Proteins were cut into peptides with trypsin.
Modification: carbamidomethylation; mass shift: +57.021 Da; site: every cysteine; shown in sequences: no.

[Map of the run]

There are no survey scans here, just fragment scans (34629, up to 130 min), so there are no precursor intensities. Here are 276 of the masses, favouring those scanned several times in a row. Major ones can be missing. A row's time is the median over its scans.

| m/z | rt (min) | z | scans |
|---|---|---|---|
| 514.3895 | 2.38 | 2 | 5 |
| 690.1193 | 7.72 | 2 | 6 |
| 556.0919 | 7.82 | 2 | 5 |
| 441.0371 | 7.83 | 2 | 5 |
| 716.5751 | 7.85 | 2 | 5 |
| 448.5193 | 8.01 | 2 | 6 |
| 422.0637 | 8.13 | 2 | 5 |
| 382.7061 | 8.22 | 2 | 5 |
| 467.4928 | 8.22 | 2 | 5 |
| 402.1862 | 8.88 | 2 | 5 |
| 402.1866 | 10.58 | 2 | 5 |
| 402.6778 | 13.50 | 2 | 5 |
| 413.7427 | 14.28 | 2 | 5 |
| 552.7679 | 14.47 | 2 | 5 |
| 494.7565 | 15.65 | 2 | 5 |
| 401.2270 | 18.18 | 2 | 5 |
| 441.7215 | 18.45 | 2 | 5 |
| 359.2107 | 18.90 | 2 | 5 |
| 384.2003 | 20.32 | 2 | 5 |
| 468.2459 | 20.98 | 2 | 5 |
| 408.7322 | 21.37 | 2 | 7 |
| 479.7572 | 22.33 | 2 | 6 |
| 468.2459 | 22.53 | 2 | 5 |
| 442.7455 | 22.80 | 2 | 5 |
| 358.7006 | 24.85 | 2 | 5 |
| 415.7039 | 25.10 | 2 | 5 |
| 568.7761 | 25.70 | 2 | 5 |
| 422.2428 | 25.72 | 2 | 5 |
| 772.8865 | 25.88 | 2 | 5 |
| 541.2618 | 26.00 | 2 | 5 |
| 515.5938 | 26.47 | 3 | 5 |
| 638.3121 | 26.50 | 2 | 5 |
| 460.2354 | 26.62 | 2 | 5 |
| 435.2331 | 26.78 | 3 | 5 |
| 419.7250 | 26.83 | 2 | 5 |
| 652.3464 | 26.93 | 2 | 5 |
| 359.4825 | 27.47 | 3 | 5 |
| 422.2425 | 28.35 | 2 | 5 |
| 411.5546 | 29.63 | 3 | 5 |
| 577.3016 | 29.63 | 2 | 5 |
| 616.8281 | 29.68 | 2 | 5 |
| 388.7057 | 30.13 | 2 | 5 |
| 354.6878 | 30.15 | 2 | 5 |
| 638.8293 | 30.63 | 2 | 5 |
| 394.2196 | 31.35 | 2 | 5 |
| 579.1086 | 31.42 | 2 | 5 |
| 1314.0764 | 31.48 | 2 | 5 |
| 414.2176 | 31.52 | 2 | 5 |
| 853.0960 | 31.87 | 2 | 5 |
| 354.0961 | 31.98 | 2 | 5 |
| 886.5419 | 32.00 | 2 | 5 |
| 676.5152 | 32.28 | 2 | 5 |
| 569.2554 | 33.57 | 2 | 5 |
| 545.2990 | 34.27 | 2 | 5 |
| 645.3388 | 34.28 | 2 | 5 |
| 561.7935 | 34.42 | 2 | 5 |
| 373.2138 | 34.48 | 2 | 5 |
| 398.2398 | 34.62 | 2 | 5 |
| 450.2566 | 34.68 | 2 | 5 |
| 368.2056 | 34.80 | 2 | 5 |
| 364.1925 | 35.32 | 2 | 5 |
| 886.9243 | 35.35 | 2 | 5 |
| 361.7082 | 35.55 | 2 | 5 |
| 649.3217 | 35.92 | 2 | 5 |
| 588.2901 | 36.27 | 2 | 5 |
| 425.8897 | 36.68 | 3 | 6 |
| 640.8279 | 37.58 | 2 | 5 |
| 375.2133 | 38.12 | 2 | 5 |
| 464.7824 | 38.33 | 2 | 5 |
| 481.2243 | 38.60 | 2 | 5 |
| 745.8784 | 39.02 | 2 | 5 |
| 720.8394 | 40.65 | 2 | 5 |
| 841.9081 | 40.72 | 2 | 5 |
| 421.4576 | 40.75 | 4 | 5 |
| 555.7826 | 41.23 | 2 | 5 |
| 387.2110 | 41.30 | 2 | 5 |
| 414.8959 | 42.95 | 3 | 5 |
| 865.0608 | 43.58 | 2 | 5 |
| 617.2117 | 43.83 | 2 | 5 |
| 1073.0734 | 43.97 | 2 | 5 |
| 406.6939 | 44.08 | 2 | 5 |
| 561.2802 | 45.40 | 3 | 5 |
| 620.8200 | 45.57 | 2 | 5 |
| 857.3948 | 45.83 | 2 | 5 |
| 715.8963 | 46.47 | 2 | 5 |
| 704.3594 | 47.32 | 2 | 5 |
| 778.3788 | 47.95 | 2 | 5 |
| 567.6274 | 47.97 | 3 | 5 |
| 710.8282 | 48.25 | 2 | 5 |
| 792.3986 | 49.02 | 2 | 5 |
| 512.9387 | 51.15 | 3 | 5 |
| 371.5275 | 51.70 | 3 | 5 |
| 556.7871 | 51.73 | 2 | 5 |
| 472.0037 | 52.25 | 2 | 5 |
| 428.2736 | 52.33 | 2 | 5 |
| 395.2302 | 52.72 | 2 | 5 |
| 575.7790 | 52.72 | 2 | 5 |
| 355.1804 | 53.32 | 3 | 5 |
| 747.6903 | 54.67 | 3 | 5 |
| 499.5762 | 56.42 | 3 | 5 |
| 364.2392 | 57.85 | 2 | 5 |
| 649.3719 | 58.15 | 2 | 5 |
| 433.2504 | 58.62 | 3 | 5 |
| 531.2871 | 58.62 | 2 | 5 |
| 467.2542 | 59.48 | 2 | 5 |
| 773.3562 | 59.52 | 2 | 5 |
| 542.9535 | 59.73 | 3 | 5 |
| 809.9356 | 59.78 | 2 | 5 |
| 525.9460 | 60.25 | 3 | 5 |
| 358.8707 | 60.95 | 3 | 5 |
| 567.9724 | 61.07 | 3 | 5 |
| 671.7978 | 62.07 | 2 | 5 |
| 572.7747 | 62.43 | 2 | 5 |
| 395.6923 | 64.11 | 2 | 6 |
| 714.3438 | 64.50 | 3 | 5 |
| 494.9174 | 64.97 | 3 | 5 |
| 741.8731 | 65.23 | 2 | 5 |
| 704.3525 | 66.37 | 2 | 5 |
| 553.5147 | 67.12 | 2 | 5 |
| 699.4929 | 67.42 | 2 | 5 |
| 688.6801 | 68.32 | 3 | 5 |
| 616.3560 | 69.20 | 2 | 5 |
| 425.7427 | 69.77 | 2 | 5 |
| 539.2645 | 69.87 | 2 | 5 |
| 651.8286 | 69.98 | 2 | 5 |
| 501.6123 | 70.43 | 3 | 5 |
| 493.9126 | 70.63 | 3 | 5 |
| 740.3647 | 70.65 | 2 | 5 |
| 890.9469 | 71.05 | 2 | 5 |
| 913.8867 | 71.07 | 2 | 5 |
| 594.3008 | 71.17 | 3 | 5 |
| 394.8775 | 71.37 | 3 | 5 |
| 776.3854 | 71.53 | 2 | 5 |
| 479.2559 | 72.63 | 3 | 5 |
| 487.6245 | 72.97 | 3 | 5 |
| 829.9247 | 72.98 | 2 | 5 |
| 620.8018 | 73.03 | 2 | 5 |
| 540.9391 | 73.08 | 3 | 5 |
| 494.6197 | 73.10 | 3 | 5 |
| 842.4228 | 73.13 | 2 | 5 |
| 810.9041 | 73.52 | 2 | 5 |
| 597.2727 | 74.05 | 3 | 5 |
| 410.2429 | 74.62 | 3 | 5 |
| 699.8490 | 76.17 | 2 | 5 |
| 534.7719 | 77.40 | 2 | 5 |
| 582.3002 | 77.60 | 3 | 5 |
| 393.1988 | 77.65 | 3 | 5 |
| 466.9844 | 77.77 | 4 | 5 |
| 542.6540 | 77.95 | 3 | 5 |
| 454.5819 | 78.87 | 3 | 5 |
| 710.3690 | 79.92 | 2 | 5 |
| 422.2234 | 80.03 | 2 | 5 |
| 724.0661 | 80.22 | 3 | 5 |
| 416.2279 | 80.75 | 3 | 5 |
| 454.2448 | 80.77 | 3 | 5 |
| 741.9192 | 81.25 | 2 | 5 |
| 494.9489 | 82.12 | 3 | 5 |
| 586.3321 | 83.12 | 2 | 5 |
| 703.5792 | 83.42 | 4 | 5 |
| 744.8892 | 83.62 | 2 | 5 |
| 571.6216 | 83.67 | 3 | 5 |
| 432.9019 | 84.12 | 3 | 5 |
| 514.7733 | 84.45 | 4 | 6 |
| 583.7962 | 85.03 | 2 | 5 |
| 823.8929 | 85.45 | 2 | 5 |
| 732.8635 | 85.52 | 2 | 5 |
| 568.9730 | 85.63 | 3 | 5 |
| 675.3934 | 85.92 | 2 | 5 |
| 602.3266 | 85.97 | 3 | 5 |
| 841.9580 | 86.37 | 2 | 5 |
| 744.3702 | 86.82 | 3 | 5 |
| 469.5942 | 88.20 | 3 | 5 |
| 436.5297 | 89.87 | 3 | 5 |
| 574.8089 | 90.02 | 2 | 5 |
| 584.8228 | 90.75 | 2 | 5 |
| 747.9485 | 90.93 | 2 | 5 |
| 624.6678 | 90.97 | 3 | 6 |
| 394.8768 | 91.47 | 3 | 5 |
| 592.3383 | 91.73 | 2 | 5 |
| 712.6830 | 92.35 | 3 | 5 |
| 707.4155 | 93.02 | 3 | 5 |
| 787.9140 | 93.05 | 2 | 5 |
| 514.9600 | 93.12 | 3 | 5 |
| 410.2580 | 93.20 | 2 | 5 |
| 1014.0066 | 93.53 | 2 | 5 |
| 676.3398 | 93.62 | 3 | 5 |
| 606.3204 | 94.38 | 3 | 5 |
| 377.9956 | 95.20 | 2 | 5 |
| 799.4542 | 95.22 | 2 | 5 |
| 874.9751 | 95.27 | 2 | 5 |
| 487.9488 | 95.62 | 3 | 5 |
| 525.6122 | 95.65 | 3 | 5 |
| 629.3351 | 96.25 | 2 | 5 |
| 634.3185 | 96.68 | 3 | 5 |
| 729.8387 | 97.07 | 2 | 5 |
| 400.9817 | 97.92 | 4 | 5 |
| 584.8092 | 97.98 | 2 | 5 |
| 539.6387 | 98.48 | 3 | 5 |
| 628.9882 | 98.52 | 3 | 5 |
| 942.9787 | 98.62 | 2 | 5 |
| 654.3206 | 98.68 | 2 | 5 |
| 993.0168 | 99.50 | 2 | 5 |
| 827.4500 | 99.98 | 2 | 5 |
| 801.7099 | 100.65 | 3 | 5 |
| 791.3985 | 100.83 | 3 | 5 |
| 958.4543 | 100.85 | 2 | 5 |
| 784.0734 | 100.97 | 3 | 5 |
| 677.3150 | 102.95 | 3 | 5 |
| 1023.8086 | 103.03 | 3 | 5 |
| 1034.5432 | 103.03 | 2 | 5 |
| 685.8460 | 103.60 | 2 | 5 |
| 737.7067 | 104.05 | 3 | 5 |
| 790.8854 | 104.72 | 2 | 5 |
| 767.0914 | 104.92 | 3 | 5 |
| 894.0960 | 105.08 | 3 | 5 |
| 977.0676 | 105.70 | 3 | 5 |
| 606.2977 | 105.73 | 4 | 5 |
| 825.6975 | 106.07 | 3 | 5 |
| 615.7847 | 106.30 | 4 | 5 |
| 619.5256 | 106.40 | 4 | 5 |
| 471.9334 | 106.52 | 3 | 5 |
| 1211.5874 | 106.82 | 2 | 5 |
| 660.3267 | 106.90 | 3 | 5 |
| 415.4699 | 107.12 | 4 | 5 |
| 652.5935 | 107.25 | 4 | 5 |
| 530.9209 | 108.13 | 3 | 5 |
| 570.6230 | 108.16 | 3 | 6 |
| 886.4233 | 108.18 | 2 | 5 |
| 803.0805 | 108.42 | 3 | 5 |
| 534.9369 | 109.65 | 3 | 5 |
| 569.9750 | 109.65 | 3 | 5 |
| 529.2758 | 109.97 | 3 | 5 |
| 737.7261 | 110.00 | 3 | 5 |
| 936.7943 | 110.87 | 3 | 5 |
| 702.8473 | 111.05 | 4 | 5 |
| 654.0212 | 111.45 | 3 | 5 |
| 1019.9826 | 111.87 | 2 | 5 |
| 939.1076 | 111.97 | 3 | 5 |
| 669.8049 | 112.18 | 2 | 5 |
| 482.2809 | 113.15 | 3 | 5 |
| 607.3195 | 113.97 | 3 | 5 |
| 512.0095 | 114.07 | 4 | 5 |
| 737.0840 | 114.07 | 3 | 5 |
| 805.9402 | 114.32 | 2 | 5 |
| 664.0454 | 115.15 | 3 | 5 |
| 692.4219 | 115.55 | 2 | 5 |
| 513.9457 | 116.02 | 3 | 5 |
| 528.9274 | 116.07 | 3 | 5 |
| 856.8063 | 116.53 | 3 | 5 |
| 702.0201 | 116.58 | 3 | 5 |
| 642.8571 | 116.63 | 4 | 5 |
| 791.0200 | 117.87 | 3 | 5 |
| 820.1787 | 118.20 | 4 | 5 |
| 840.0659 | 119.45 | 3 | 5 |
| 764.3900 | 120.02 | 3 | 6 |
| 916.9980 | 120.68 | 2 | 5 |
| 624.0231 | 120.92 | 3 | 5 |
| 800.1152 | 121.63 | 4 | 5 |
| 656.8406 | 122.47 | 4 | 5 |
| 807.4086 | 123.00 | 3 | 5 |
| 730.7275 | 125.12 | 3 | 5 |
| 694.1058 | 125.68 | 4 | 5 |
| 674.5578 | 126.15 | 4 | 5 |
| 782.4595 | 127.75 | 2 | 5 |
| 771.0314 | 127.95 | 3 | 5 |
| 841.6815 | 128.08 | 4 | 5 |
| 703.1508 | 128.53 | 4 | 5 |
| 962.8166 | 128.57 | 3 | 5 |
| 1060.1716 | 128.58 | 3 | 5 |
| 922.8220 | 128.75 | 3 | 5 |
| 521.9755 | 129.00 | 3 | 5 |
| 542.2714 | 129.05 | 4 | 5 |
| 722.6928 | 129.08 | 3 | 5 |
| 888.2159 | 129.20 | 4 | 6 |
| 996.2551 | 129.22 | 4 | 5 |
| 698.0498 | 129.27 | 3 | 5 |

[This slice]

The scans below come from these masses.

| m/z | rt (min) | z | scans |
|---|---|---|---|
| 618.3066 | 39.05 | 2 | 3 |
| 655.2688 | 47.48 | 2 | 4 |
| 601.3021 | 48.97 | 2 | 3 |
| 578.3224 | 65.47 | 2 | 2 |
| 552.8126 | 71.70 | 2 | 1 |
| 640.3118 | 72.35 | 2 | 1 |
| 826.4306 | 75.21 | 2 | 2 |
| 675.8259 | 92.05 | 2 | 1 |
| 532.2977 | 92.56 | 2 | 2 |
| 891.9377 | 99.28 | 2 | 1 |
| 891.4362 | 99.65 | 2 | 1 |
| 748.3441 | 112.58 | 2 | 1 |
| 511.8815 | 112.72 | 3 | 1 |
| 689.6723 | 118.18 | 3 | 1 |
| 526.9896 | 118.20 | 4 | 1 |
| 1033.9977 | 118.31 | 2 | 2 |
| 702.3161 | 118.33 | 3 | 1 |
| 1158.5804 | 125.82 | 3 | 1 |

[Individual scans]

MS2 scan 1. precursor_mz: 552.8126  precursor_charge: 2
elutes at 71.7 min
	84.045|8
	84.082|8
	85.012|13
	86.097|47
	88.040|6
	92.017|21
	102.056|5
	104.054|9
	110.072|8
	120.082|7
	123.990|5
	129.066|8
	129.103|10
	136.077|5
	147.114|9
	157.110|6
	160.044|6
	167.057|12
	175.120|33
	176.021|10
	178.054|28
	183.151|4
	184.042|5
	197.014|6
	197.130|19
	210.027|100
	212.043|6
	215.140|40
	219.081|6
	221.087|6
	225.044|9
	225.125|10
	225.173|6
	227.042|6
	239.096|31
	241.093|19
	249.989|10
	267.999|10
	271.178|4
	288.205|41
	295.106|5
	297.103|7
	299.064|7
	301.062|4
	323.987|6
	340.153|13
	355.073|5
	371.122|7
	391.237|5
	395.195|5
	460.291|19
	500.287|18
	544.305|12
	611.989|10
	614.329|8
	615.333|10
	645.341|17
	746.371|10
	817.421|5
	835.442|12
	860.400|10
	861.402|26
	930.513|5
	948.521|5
Top candidate: RIPYDTALR
Reliability: high, 95%
Assigned peaks:
86.097: imm. L/I
88.040: imm. D
136.077: imm. Y
157.110: y1-H2O
175.120: y1
271.178: y2-NH3
288.205: y2
460.291: y4
544.305: precursor-NH3++
645.341: b5
817.421: b7
835.442: y7
930.513: b8
948.521: y8

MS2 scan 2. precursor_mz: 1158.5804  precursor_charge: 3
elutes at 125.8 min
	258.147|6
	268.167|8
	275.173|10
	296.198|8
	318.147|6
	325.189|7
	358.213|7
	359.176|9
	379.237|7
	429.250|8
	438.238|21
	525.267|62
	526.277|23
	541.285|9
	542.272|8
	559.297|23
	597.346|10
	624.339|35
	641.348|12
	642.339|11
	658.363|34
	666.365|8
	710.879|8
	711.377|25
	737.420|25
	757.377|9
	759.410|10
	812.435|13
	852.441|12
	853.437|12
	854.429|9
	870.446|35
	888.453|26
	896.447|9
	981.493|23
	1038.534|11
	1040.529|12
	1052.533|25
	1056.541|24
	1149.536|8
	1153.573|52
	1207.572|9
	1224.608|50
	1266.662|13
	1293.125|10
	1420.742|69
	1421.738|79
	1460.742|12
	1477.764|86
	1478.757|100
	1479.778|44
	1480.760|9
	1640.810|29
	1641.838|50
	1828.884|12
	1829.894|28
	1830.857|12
Top candidate: VTIMNVTEPAPIFASAGMYGPVATAEDIVSYQK with an M+3 precursor
Reliability: very high, 99%
Assigned peaks:
258.147: y2-NH3
268.167: PVA internal
275.173: y2
296.198: b3-H2O
318.147: YGP internal
325.189: GPVA internal
358.213: PIF internal
359.176: IMN internal
379.237: PAPI internal
429.250: APIF internal
438.238: y3
525.267: y4
541.285: b5-H2O
542.272: b5-NH3
559.297: b5
597.346: PAPIFA internal
624.339: y5
658.363: b6
710.879: y13++
711.377: y13++ isotope
737.420: y6
759.410: b7
852.441: y7
853.437: y7 isotope
870.446: b8-H2O
888.453: b8
981.493: y8
1038.534: b10-H2O
1052.533: y9
1056.541: b10
1207.572: y11-NH3
1224.608: y11
1266.662: b12
1420.742: y13
1421.738: y13 isotope
1460.742: y14-NH3
1477.764: y14
1478.757: y14 isotope
1640.810: y15
1828.884: y17
1829.894: y17 isotope

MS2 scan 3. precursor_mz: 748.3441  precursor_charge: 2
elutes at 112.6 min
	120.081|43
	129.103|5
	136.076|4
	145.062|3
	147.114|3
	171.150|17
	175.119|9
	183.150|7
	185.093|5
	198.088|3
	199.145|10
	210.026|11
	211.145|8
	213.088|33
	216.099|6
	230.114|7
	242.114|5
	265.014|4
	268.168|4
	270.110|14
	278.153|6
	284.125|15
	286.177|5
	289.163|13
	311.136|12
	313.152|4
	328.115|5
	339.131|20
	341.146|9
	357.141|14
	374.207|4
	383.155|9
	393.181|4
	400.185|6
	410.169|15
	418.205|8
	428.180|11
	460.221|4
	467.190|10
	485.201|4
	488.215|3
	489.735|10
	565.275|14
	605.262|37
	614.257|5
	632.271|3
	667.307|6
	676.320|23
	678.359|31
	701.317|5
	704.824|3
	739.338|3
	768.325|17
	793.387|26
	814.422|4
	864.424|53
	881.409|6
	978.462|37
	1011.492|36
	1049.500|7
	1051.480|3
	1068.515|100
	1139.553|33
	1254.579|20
Top candidate: SGPDAGFADLFENR
Reliability: very high, 99%
Assigned peaks:
120.081: imm. F
145.062: b2
175.119: y1
185.093: PD-CO internal
213.088: PD internal
242.114: b3
270.110: GPD internal
284.125: PDA internal
289.163: y2
339.131: b4-H2O
341.146: GPDA internal
357.141: b4
400.185: a5
410.169: b5-H2O
418.205: y3
428.180: b5
467.190: b6-H2O
485.201: b6
488.215: PDAGF internal
565.275: y4
614.257: b7-H2O
632.271: b7
676.320: y12++
678.359: y5
704.824: y13++
739.338: precursor-H2O++
793.387: y6
864.424: y7
1011.492: y8
1051.480: y9-NH3
1068.515: y9
1139.553: y10
1254.579: y11

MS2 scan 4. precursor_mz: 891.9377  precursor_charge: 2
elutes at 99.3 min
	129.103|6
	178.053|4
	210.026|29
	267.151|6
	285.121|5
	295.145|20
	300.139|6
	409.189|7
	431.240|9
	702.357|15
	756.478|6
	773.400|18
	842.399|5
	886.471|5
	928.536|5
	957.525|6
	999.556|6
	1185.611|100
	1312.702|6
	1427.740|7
Top candidate: FFNSTPMAIAGVDQAGR with an M+1 precursor
Reliability: very high, 99%
Assigned peaks:
267.151: a2
295.145: b2
300.139: PMA internal
409.189: b3
431.240: y4
702.357: y7
773.400: y8
886.471: y9
957.525: y10
1185.611: y12

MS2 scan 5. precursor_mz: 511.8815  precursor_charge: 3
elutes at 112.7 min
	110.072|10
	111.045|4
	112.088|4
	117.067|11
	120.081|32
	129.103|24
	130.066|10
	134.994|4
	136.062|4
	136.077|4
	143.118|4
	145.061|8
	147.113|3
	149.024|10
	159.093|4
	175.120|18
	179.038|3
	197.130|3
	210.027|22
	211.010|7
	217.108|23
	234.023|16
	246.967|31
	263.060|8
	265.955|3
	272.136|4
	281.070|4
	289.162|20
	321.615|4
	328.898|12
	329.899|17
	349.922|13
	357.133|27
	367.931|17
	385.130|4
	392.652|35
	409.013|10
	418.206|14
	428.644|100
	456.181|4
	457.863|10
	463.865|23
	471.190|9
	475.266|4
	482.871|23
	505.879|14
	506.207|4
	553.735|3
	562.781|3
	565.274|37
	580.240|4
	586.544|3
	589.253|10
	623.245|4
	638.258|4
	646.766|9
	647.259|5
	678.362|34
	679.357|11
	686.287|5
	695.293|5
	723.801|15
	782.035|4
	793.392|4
Relative to scan 3, the neutral mass is about 37.95 Da heavier. Recurring here: that scan's b2, y1, y2, y3, y4 and y5. Shifted by that mass, divided by the ion's charge: that scan's y12++ to 695.293, y13++ to 723.801.
Top candidate: SGPDAGFADLFENR with a calcium ion in place of two protons (+37.947 Da) (unlocalised)
Reliability: high, 90%
Assigned peaks:
112.088: imm. R-NH3
117.067: a2
120.081: imm. F
145.061: b2
175.120: y1
272.136: y2-NH3
289.162: y2
418.206: y3
463.865: y12+++
482.871: y13+++
505.879: precursor-H2O+++
506.207: precursor-NH3+++
553.735: y9++
565.274: y4
589.253: y10++
638.258: y11-NH3++
646.766: y11++
678.362: y5
686.287: y12-H2O++
695.293: y12++
723.801: y13++

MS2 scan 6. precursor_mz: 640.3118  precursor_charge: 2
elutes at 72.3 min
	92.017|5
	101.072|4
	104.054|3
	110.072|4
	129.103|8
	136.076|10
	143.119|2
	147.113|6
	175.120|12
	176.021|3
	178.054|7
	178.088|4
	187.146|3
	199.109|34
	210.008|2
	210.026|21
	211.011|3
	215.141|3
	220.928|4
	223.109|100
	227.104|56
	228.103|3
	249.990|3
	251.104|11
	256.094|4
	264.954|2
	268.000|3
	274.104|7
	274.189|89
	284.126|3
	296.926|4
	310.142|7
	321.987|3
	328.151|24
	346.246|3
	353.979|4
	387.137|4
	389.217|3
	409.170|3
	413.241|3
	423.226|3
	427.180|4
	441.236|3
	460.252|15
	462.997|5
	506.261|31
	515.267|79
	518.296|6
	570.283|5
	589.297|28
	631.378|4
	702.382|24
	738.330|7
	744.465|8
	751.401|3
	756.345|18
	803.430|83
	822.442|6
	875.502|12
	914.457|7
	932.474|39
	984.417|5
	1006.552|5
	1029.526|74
Top candidate: SYPETLEADVR
Reliability: very high, 99%
Assigned peaks:
136.076: imm. Y
175.120: y1
187.146: TL-CO internal
199.109: PE-CO internal
215.141: TL internal
223.109: a2
227.104: PE internal
251.104: b2
274.189: y2
310.142: PET-H2O internal
328.151: PET internal
389.217: y3
441.236: PETL internal
460.252: y4
506.261: y9-H2O++
515.267: y9++
570.283: PETLE internal
589.297: y5
702.382: y6
803.430: y7
914.457: y8-H2O
932.474: y8
1029.526: y9

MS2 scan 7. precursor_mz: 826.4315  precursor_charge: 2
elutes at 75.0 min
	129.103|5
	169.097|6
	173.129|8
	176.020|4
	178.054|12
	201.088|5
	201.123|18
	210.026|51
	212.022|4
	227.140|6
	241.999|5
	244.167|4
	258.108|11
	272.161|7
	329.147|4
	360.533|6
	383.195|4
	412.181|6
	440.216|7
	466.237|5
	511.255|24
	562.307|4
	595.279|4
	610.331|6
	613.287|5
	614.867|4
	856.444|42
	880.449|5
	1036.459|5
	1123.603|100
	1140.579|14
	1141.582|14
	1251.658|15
Top candidate: TVAEGAPAVPADDLTPK
Reliability: high, 90%
Assigned peaks:
129.103: y1-H2O
169.097: AP internal
173.129: a2
201.088: AE internal
201.123: b2
227.140: y2-NH3
244.167: y2
258.108: AEG internal
272.161: b3
329.147: AEGA internal
383.195: b4-H2O
440.216: b5-H2O
511.255: b6-H2O
562.307: y11++
613.287: PADDLT internal
856.444: y8
1123.603: y11
1251.658: y13

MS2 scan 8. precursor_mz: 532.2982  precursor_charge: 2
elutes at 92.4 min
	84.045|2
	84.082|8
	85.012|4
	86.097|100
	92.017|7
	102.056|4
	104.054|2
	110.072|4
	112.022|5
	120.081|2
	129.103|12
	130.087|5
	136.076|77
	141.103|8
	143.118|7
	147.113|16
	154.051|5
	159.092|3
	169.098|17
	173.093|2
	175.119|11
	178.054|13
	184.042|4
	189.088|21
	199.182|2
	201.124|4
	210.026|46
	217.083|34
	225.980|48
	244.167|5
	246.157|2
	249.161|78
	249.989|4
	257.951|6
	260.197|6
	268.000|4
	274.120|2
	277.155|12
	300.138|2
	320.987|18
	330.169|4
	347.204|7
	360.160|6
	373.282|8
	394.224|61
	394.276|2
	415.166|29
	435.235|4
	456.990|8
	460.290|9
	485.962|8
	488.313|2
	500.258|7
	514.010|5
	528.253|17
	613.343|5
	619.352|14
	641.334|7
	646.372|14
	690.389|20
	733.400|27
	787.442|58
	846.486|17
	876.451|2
Top candidate: IYPAMDILK
Reliability: very high, 99%
Assigned peaks:
84.082: imm. K-NH3
86.097: imm. L/I
104.054: imm. M
129.103: y1-H2O
130.087: y1-NH3
136.076: imm. Y
141.103: PA-CO internal
147.113: y1
169.098: PA internal
249.161: a2
260.197: y2
277.155: b2
300.138: PAM internal
360.160: MDI internal
373.282: y3
394.224: y7++
415.166: PAMD internal
488.313: y4
528.253: PAMDI internal
619.352: y5
641.334: PAMDIL internal
690.389: y6
787.442: y7

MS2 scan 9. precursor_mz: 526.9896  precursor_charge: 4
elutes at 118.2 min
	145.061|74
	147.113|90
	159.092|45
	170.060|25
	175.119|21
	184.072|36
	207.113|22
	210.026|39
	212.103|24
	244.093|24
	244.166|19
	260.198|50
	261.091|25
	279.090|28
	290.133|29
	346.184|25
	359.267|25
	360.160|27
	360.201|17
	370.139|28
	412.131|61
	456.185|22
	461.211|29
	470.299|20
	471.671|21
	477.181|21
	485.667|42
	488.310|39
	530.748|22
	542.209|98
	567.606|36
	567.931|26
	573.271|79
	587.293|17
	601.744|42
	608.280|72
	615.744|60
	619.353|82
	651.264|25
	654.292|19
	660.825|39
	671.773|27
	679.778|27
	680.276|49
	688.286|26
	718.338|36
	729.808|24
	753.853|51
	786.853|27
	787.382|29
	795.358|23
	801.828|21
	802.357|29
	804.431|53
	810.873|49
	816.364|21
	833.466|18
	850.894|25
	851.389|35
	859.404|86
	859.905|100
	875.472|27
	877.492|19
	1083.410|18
Top candidate: not identified

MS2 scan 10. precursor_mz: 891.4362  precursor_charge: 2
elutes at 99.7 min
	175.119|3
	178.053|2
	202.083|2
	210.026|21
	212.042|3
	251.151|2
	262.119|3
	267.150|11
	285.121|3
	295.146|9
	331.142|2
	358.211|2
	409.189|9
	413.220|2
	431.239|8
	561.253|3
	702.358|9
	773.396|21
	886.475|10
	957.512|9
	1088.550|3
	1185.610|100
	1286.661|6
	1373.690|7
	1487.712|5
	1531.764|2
Top candidate: FFNSTPMAIAGVDQAGR
Reliability: very high, 99%
Assigned peaks:
175.119: y1
202.083: NS internal
262.119: FN internal
267.150: a2
295.146: b2
409.189: b3
413.220: PMAI internal
431.239: y4
702.358: y7
773.396: y8
886.475: y9
957.512: y10
1088.550: y11
1185.610: y12
1286.661: y13
1373.690: y14
1487.712: y15

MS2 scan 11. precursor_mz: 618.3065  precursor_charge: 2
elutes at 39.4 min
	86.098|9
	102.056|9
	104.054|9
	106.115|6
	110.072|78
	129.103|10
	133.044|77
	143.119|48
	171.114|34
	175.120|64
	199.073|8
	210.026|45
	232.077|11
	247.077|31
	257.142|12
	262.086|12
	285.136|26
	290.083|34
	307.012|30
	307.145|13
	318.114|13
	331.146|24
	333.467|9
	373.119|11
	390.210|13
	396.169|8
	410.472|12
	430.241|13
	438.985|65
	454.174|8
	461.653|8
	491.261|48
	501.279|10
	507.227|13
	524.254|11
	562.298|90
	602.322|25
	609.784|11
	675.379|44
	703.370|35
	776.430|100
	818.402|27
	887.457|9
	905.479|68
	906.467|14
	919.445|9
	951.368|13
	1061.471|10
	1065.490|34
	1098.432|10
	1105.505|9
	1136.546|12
Top candidate: VACETLATTNR
Reliability: very high, 99%
Assigned peaks:
86.098: imm. L/I
102.056: imm. E
133.044: imm. C(cam)
143.119: a2
171.114: b2
175.120: y1
232.077: AC internal
262.086: CE-CO internal
290.083: CE internal
331.146: b3
390.210: y3
491.261: y4
524.254: y9-H2O++
562.298: y5
675.379: y6
776.430: y7
887.457: y8-H2O
905.479: y8
1136.546: y10

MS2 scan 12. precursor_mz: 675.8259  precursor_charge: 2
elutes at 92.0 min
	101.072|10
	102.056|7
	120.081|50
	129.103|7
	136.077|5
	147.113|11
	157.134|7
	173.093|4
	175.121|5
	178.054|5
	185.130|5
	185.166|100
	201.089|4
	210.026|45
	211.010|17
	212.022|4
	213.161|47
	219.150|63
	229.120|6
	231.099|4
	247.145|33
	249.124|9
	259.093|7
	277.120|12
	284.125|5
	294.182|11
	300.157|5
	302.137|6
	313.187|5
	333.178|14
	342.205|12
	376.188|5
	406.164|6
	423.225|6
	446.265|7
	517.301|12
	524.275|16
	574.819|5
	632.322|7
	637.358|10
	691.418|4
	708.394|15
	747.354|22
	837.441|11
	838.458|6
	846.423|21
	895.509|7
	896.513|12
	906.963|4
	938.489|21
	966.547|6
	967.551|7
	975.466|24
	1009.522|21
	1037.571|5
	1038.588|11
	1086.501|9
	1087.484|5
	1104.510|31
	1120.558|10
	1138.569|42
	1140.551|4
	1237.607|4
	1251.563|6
Top candidate: VFEEVDDALGEK
Reliability: very high, 99%
Assigned peaks:
102.056: imm. E
120.081: imm. F
129.103: y1-H2O
147.113: y1
219.150: a2
247.145: b2
300.157: DAL internal
333.178: y3
376.188: b3
406.164: FEE internal
446.265: y4
517.301: y5
632.322: y6
747.354: y7
846.423: y8
975.466: y9
1086.501: y10-H2O
1087.484: y10-NH3
1104.510: y10
Probably co-isolated: LVEATEALTEFK (2+, m/z 675.86): b2 213.161, y2 294.182, b3 342.205, y3 423.225, y4 524.275, y5 637.358, y6 708.394, y7 837.441, y8 938.489, y9 1009.522, y10 1138.569

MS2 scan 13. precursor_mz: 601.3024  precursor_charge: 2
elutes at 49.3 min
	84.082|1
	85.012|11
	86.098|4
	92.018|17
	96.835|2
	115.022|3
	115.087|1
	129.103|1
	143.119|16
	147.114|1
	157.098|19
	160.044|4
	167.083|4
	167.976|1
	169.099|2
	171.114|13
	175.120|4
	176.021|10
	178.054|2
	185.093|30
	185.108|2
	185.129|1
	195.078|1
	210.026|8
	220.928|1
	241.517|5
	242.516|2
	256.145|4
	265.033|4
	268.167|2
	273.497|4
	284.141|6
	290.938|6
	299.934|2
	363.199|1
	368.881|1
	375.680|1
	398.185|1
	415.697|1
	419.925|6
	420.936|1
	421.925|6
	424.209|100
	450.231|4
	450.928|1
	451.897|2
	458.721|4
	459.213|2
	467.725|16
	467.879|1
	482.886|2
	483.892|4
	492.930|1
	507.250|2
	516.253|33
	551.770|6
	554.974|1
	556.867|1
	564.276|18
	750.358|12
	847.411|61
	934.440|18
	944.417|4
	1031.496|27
Top candidate: VAPSPWNSSTR
Reliability: very high, 99%
Assigned peaks:
143.119: a2
157.098: PS-CO internal
167.083: PS-H2O internal
169.099: AP internal
171.114: b2
175.120: y1
185.093: PS internal
256.145: PW-CO internal
268.167: b3
284.141: PW internal
363.199: y3
375.680: y6++
398.185: PWN internal
415.697: y7-NH3++
424.209: y7++
450.231: y4
458.721: y8-H2O++
459.213: y8-NH3++
467.725: y8++
507.250: y9-H2O++
516.253: y9++
551.770: y10++
564.276: y5
750.358: y6
847.411: y7
934.440: y8
1031.496: y9

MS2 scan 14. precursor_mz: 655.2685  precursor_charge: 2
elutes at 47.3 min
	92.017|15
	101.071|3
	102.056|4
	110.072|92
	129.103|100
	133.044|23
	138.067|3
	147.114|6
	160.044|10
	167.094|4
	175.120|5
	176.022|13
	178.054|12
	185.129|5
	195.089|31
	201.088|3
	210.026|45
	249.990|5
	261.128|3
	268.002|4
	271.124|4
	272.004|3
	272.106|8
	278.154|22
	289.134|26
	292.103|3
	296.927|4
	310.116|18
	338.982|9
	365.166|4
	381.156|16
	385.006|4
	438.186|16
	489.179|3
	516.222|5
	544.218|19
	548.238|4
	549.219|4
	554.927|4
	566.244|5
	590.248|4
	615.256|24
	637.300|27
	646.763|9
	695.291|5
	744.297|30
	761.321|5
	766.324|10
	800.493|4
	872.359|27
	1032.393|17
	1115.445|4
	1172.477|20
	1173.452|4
Top candidate: HGDAYAEQCKM
Reliability: very high, 99%
Assigned peaks:
101.071: imm. Q
102.056: imm. E
110.072: imm. H
133.044: imm. C(cam)
167.094: a2
195.089: b2
201.088: AE internal
261.128: y2-NH3
278.154: y2
289.134: CK internal
292.103: b3-H2O
310.116: b3
381.156: b4
438.186: y3
489.179: AEQC internal
516.222: a5
544.218: b5
548.238: y4-H2O
549.219: y4-NH3
566.244: y4
615.256: b6
646.763: precursor-NH3++
695.291: y5
744.297: b7
766.324: y6
872.359: b8
1032.393: b9
1115.445: y9
1172.477: y10

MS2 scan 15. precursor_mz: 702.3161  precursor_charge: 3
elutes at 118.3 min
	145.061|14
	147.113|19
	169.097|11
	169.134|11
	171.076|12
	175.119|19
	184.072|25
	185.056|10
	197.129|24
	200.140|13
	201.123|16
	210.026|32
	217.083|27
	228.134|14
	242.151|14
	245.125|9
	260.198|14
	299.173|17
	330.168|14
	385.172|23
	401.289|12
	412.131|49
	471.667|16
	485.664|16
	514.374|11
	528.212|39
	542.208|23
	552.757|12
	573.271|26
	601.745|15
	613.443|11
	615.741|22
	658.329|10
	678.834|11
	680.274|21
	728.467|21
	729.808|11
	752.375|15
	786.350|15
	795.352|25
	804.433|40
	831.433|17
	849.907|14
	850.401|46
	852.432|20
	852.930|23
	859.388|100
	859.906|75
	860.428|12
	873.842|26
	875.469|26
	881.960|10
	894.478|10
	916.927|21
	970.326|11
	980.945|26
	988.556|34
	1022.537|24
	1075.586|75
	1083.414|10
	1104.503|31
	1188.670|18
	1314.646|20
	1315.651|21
Top candidate: GSGADPNADFLFAGQMEVLK with a calcium ion in place of two protons (+37.947 Da) (unlocalised)
Reliability: low, 40%
Assigned peaks:
145.061: b2
147.113: y1
184.072: b3-H2O
260.198: y2
804.433: y7
850.401: y15-H2O++
875.469: y8
970.326: b10
980.945: y18++
1022.537: y9
1083.414: b11

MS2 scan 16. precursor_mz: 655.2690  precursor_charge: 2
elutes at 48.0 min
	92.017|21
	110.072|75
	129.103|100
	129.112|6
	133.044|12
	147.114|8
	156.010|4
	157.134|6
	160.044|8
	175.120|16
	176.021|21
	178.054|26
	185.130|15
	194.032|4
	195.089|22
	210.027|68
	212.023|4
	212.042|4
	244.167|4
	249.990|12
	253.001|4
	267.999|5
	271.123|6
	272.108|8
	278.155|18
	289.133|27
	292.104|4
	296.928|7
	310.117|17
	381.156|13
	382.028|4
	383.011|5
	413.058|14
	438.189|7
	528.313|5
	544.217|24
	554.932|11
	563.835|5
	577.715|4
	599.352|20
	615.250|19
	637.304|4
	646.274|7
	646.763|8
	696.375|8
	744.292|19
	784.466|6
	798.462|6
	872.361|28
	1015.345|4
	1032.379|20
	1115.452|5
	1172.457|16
Same precursor as scan 14. Recurring here: scan 14's b6, b7, b8, b9, y2, y3, y9 and y10.
Top candidate: HGDAYAEQCKM
Reliability: very high, 99%
Assigned peaks:
110.072: imm. H
133.044: imm. C(cam)
195.089: b2
278.155: y2
292.104: b3-H2O
310.117: b3
381.156: b4
438.189: y3
544.217: b5
615.250: b6
646.274: precursor-H2O++
646.763: precursor-NH3++
744.292: b7
872.361: b8
1015.345: b9-NH3
1032.379: b9
1115.452: y9
1172.457: y10

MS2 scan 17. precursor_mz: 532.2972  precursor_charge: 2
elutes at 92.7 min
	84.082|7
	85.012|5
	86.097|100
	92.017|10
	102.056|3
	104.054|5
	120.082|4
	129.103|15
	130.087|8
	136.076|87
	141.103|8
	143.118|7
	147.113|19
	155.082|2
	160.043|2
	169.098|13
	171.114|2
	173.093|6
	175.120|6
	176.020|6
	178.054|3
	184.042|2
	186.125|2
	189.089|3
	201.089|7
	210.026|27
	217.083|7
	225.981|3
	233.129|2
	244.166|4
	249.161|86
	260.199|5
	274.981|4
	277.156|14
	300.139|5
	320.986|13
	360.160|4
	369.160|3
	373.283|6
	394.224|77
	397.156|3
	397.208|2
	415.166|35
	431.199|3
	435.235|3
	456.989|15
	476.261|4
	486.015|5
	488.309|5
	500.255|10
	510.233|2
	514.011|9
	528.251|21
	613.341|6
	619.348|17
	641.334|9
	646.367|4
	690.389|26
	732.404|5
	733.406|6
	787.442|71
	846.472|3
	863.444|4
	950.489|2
The same precursor as scan 8 and at about the same time. The peaks in common include scan 8's y1, y2, y3, y4, y5, y6, y7 and y7++.
Top candidate: IYPAMDILK
Reliability: very high, 99%
Assigned peaks:
84.082: imm. K-NH3
86.097: imm. L/I
104.054: imm. M
129.103: y1-H2O
130.087: y1-NH3
136.076: imm. Y
141.103: PA-CO internal
147.113: y1
169.098: PA internal
249.161: a2
260.199: y2
277.156: b2
300.139: PAM internal
360.160: MDI internal
373.283: y3
394.224: y7++
415.166: PAMD internal
431.199: AMDI internal
488.309: y4
528.251: PAMDI internal
619.348: y5
641.334: PAMDIL internal
690.389: y6
787.442: y7

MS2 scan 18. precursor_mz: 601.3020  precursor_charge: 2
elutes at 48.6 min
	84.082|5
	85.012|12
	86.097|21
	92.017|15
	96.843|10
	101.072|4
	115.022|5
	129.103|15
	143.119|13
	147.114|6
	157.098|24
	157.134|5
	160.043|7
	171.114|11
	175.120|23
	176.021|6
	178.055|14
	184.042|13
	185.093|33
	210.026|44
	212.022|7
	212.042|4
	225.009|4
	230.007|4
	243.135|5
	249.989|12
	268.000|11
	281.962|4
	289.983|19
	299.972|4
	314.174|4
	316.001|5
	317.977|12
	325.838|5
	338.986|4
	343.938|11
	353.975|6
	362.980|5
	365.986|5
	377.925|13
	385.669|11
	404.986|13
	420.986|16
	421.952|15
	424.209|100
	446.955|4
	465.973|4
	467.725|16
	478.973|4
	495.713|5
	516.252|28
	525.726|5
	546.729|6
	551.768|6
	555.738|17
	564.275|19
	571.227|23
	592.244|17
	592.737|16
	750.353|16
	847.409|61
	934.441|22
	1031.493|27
Same precursor as scan 13. Shared peaks include that scan's y6, y7, y7++, y8, y8++, y9, y9++ and y10++.
Top candidate: VAPSPWNSSTR
Reliability: very high, 99%
Assigned peaks:
143.119: a2
171.114: b2
175.120: y1
424.209: y7++
467.725: y8++
516.252: y9++
551.768: y10++
564.275: y5
750.353: y6
847.409: y7
934.441: y8
1031.493: y9

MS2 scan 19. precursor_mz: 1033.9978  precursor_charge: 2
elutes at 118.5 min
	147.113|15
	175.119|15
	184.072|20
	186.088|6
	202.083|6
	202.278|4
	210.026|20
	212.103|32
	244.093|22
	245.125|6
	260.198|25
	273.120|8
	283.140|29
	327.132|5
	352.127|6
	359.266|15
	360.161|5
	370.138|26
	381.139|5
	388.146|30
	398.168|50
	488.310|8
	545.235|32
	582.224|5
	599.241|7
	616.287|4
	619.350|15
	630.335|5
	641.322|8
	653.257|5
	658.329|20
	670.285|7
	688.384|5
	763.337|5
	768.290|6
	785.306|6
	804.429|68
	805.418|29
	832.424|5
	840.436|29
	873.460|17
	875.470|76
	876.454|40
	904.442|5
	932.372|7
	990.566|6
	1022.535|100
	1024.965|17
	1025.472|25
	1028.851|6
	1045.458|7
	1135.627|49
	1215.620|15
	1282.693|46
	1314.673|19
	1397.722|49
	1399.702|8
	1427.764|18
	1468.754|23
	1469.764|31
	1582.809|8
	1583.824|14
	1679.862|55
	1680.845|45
Top candidate: GSGADPNADFLFAGQMEVLK
Reliability: very high, 99%
Assigned peaks:
147.113: y1
184.072: b3-H2O
186.088: NA internal
202.083: b3
212.103: PN internal
244.093: GAD internal
245.125: a4
260.198: y2
273.120: b4
283.140: PNA internal
327.132: DPN internal
359.266: y3
360.161: MEV internal
370.138: b5-H2O
388.146: b5
398.168: ADPN internal
488.310: y4
545.235: PNADF internal
582.224: b7-NH3
599.241: b7
619.350: y5
653.257: b8-NH3
670.285: b8
768.290: b9-NH3
785.306: b9
804.429: y7
840.436: y15++
875.470: y8
932.372: b10
1022.535: y9
1025.472: precursor-NH3++
1045.458: b11
1135.627: y10
1282.693: y11
1397.722: y12
1468.754: y13
1469.764: y13 isotope
1582.809: y14
1583.824: y14 isotope
1679.862: y15

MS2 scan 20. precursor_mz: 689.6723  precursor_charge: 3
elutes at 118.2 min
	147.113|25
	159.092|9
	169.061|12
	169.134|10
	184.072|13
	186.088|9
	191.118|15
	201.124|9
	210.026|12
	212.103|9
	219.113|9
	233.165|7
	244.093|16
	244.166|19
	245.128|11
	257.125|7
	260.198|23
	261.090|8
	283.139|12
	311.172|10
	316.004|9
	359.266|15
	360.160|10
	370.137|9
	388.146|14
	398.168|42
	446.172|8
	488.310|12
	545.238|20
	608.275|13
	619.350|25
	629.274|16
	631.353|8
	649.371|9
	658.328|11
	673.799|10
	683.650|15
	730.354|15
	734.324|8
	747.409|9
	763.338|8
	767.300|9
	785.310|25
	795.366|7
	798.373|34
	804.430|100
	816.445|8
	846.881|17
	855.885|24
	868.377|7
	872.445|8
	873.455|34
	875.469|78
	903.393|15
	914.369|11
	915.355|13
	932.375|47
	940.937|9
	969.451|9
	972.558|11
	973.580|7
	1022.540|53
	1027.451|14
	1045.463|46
The same neutral mass as scan 19, in a different charge state and at about the same time. Recurring here: scan 19's y1, y2, y3, y4, y5, y7, y8 and y9.
Top candidate: GSGADPNADFLFAGQMEVLK
Reliability: high, 90%
Assigned peaks:
147.113: y1
184.072: b3-H2O
186.088: NA internal
191.118: FA-CO internal
212.103: PN internal
219.113: FA internal
244.093: GAD internal
257.125: AGQ internal
260.198: y2
261.090: ME internal
283.139: PNA internal
359.266: y3
360.160: MEV internal
370.137: b5-H2O
388.146: b5
398.168: ADPN internal
446.172: GQME internal
488.310: y4
545.238: PNADF internal
619.350: y5
747.409: y6
767.300: b9-H2O
785.310: b9
804.430: y7
875.469: y8
914.369: b10-H2O
915.355: b10-NH3
932.375: b10
1022.540: y9
1027.451: b11-H2O
1045.463: b11

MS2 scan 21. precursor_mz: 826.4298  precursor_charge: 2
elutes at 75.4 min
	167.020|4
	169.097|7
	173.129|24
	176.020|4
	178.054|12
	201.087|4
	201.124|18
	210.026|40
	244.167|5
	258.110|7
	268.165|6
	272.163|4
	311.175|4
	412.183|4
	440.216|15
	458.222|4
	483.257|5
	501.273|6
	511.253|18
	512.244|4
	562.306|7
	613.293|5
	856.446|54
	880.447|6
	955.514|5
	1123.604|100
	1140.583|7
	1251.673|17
The same precursor as scan 7 and at about the same time. Shared peaks include that scan's b2, b3, y2, y8, y11, y11++ and y13.
Top candidate: TVAEGAPAVPADDLTPK
Reliability: very high, 99%
Assigned peaks:
169.097: AP internal
173.129: a2
201.087: AE internal
201.124: b2
244.167: y2
258.110: AEG internal
268.165: PAV internal
272.163: b3
440.216: b5-H2O
458.222: b5
511.253: b6-H2O
562.306: y11++
856.446: y8
955.514: y9
1123.604: y11
1251.673: y13

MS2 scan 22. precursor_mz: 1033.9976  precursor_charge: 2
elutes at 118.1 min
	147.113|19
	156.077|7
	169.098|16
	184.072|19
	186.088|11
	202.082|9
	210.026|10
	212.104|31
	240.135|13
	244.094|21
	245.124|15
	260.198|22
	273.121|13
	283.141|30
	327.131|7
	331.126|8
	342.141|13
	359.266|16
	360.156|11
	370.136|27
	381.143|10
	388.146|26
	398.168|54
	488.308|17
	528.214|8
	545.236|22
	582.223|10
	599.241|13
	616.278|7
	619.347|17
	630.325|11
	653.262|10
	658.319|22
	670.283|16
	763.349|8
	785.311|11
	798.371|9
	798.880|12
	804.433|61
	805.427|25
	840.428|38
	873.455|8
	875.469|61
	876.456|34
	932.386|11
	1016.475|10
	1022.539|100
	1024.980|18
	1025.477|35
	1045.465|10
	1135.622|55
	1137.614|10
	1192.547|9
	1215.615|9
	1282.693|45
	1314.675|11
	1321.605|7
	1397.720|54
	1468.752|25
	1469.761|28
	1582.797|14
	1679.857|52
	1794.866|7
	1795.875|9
Same precursor as scan 19 and at about the same time. Recurring here: scan 19's y9, y10, y11, y12, y13, y14, y15 and y15++.
Top candidate: GSGADPNADFLFAGQMEVLK
Reliability: very high, 99%
Assigned peaks:
147.113: y1
184.072: b3-H2O
186.088: NA internal
202.082: b3
212.104: PN internal
244.094: GAD internal
245.124: a4
260.198: y2
273.121: b4
283.141: PNA internal
327.131: DPN internal
331.126: SGAD internal
359.266: y3
370.136: b5-H2O
388.146: b5
398.168: ADPN internal
488.308: y4
545.236: PNADF internal
582.223: b7-NH3
599.241: b7
619.347: y5
653.262: b8-NH3
658.319: PNADFL internal
670.283: b8
785.311: b9
804.433: y7
840.428: y15++
875.469: y8
932.386: b10
1022.539: y9
1025.477: precursor-NH3++
1045.465: b11
1135.622: y10
1192.547: b12
1282.693: y11
1397.720: y12
1468.752: y13
1469.761: y13 isotope
1582.797: y14
1679.857: y15
1794.866: y16
1795.875: y16 isotope

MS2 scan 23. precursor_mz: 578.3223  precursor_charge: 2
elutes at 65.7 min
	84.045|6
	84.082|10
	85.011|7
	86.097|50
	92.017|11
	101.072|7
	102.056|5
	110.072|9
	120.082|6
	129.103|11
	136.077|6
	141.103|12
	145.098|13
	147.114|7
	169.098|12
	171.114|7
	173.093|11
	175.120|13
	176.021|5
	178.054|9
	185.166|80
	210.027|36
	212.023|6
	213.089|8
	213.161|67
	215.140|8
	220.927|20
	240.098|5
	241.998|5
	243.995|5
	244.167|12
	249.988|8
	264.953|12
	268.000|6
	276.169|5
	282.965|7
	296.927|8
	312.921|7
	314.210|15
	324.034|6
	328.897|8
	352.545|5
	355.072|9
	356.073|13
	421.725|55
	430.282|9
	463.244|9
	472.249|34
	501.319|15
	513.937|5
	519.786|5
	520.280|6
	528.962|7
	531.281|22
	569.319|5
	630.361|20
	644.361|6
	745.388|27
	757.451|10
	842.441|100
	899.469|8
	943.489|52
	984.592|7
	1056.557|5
Top candidate: VITPDEAALAR
Reliability: moderate, 65%
Alternative assignments: IVTPDEAALAR [very low, 35%]
Assigned peaks (first sequence):
84.045: imm. E-H2O
86.097: imm. L/I
102.056: imm. E
175.120: y1
185.166: a2
213.089: PD internal
213.161: b2
215.140: IT internal
314.210: b3
421.725: y8++
430.282: y4
463.244: y9-H2O++
472.249: y9++
501.319: y5
519.786: y10-H2O++
520.280: y10-NH3++
569.319: precursor-H2O++
630.361: y6
745.388: y7
842.441: y8
943.489: y9

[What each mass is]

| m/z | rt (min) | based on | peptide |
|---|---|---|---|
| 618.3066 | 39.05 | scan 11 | VACETLATTNR |
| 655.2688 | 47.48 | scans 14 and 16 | HGDAYAEQCKM |
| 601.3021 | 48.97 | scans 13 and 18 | VAPSPWNSSTR |
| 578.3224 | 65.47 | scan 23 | VITPDEAALAR (uncertain) |
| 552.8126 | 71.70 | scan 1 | RIPYDTALR |
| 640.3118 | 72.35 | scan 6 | SYPETLEADVR |
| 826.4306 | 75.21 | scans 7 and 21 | TVAEGAPAVPADDLTPK |
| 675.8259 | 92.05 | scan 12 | VFEEVDDALGEK |
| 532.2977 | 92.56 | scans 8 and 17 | IYPAMDILK |
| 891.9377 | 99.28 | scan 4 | FFNSTPMAIAGVDQAGR with an M+1 precursor |
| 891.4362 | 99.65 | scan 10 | FFNSTPMAIAGVDQAGR |
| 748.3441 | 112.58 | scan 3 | SGPDAGFADLFENR |
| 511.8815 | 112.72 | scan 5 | SGPDAGFADLFENR with a calcium ion in place of two protons (+37.947 Da); the site is not settled |
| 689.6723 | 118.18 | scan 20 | GSGADPNADFLFAGQMEVLK |
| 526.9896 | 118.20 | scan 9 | unknown |
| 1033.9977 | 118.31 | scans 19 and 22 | GSGADPNADFLFAGQMEVLK |
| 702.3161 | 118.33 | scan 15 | GSGADPNADFLFAGQMEVLK with a calcium ion in place of two protons (+37.947 Da); the site is not settled (only a guess) |
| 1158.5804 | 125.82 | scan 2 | VTIMNVTEPAPIFASAGMYGPVATAEDIVSYQK with an M+3 precursor |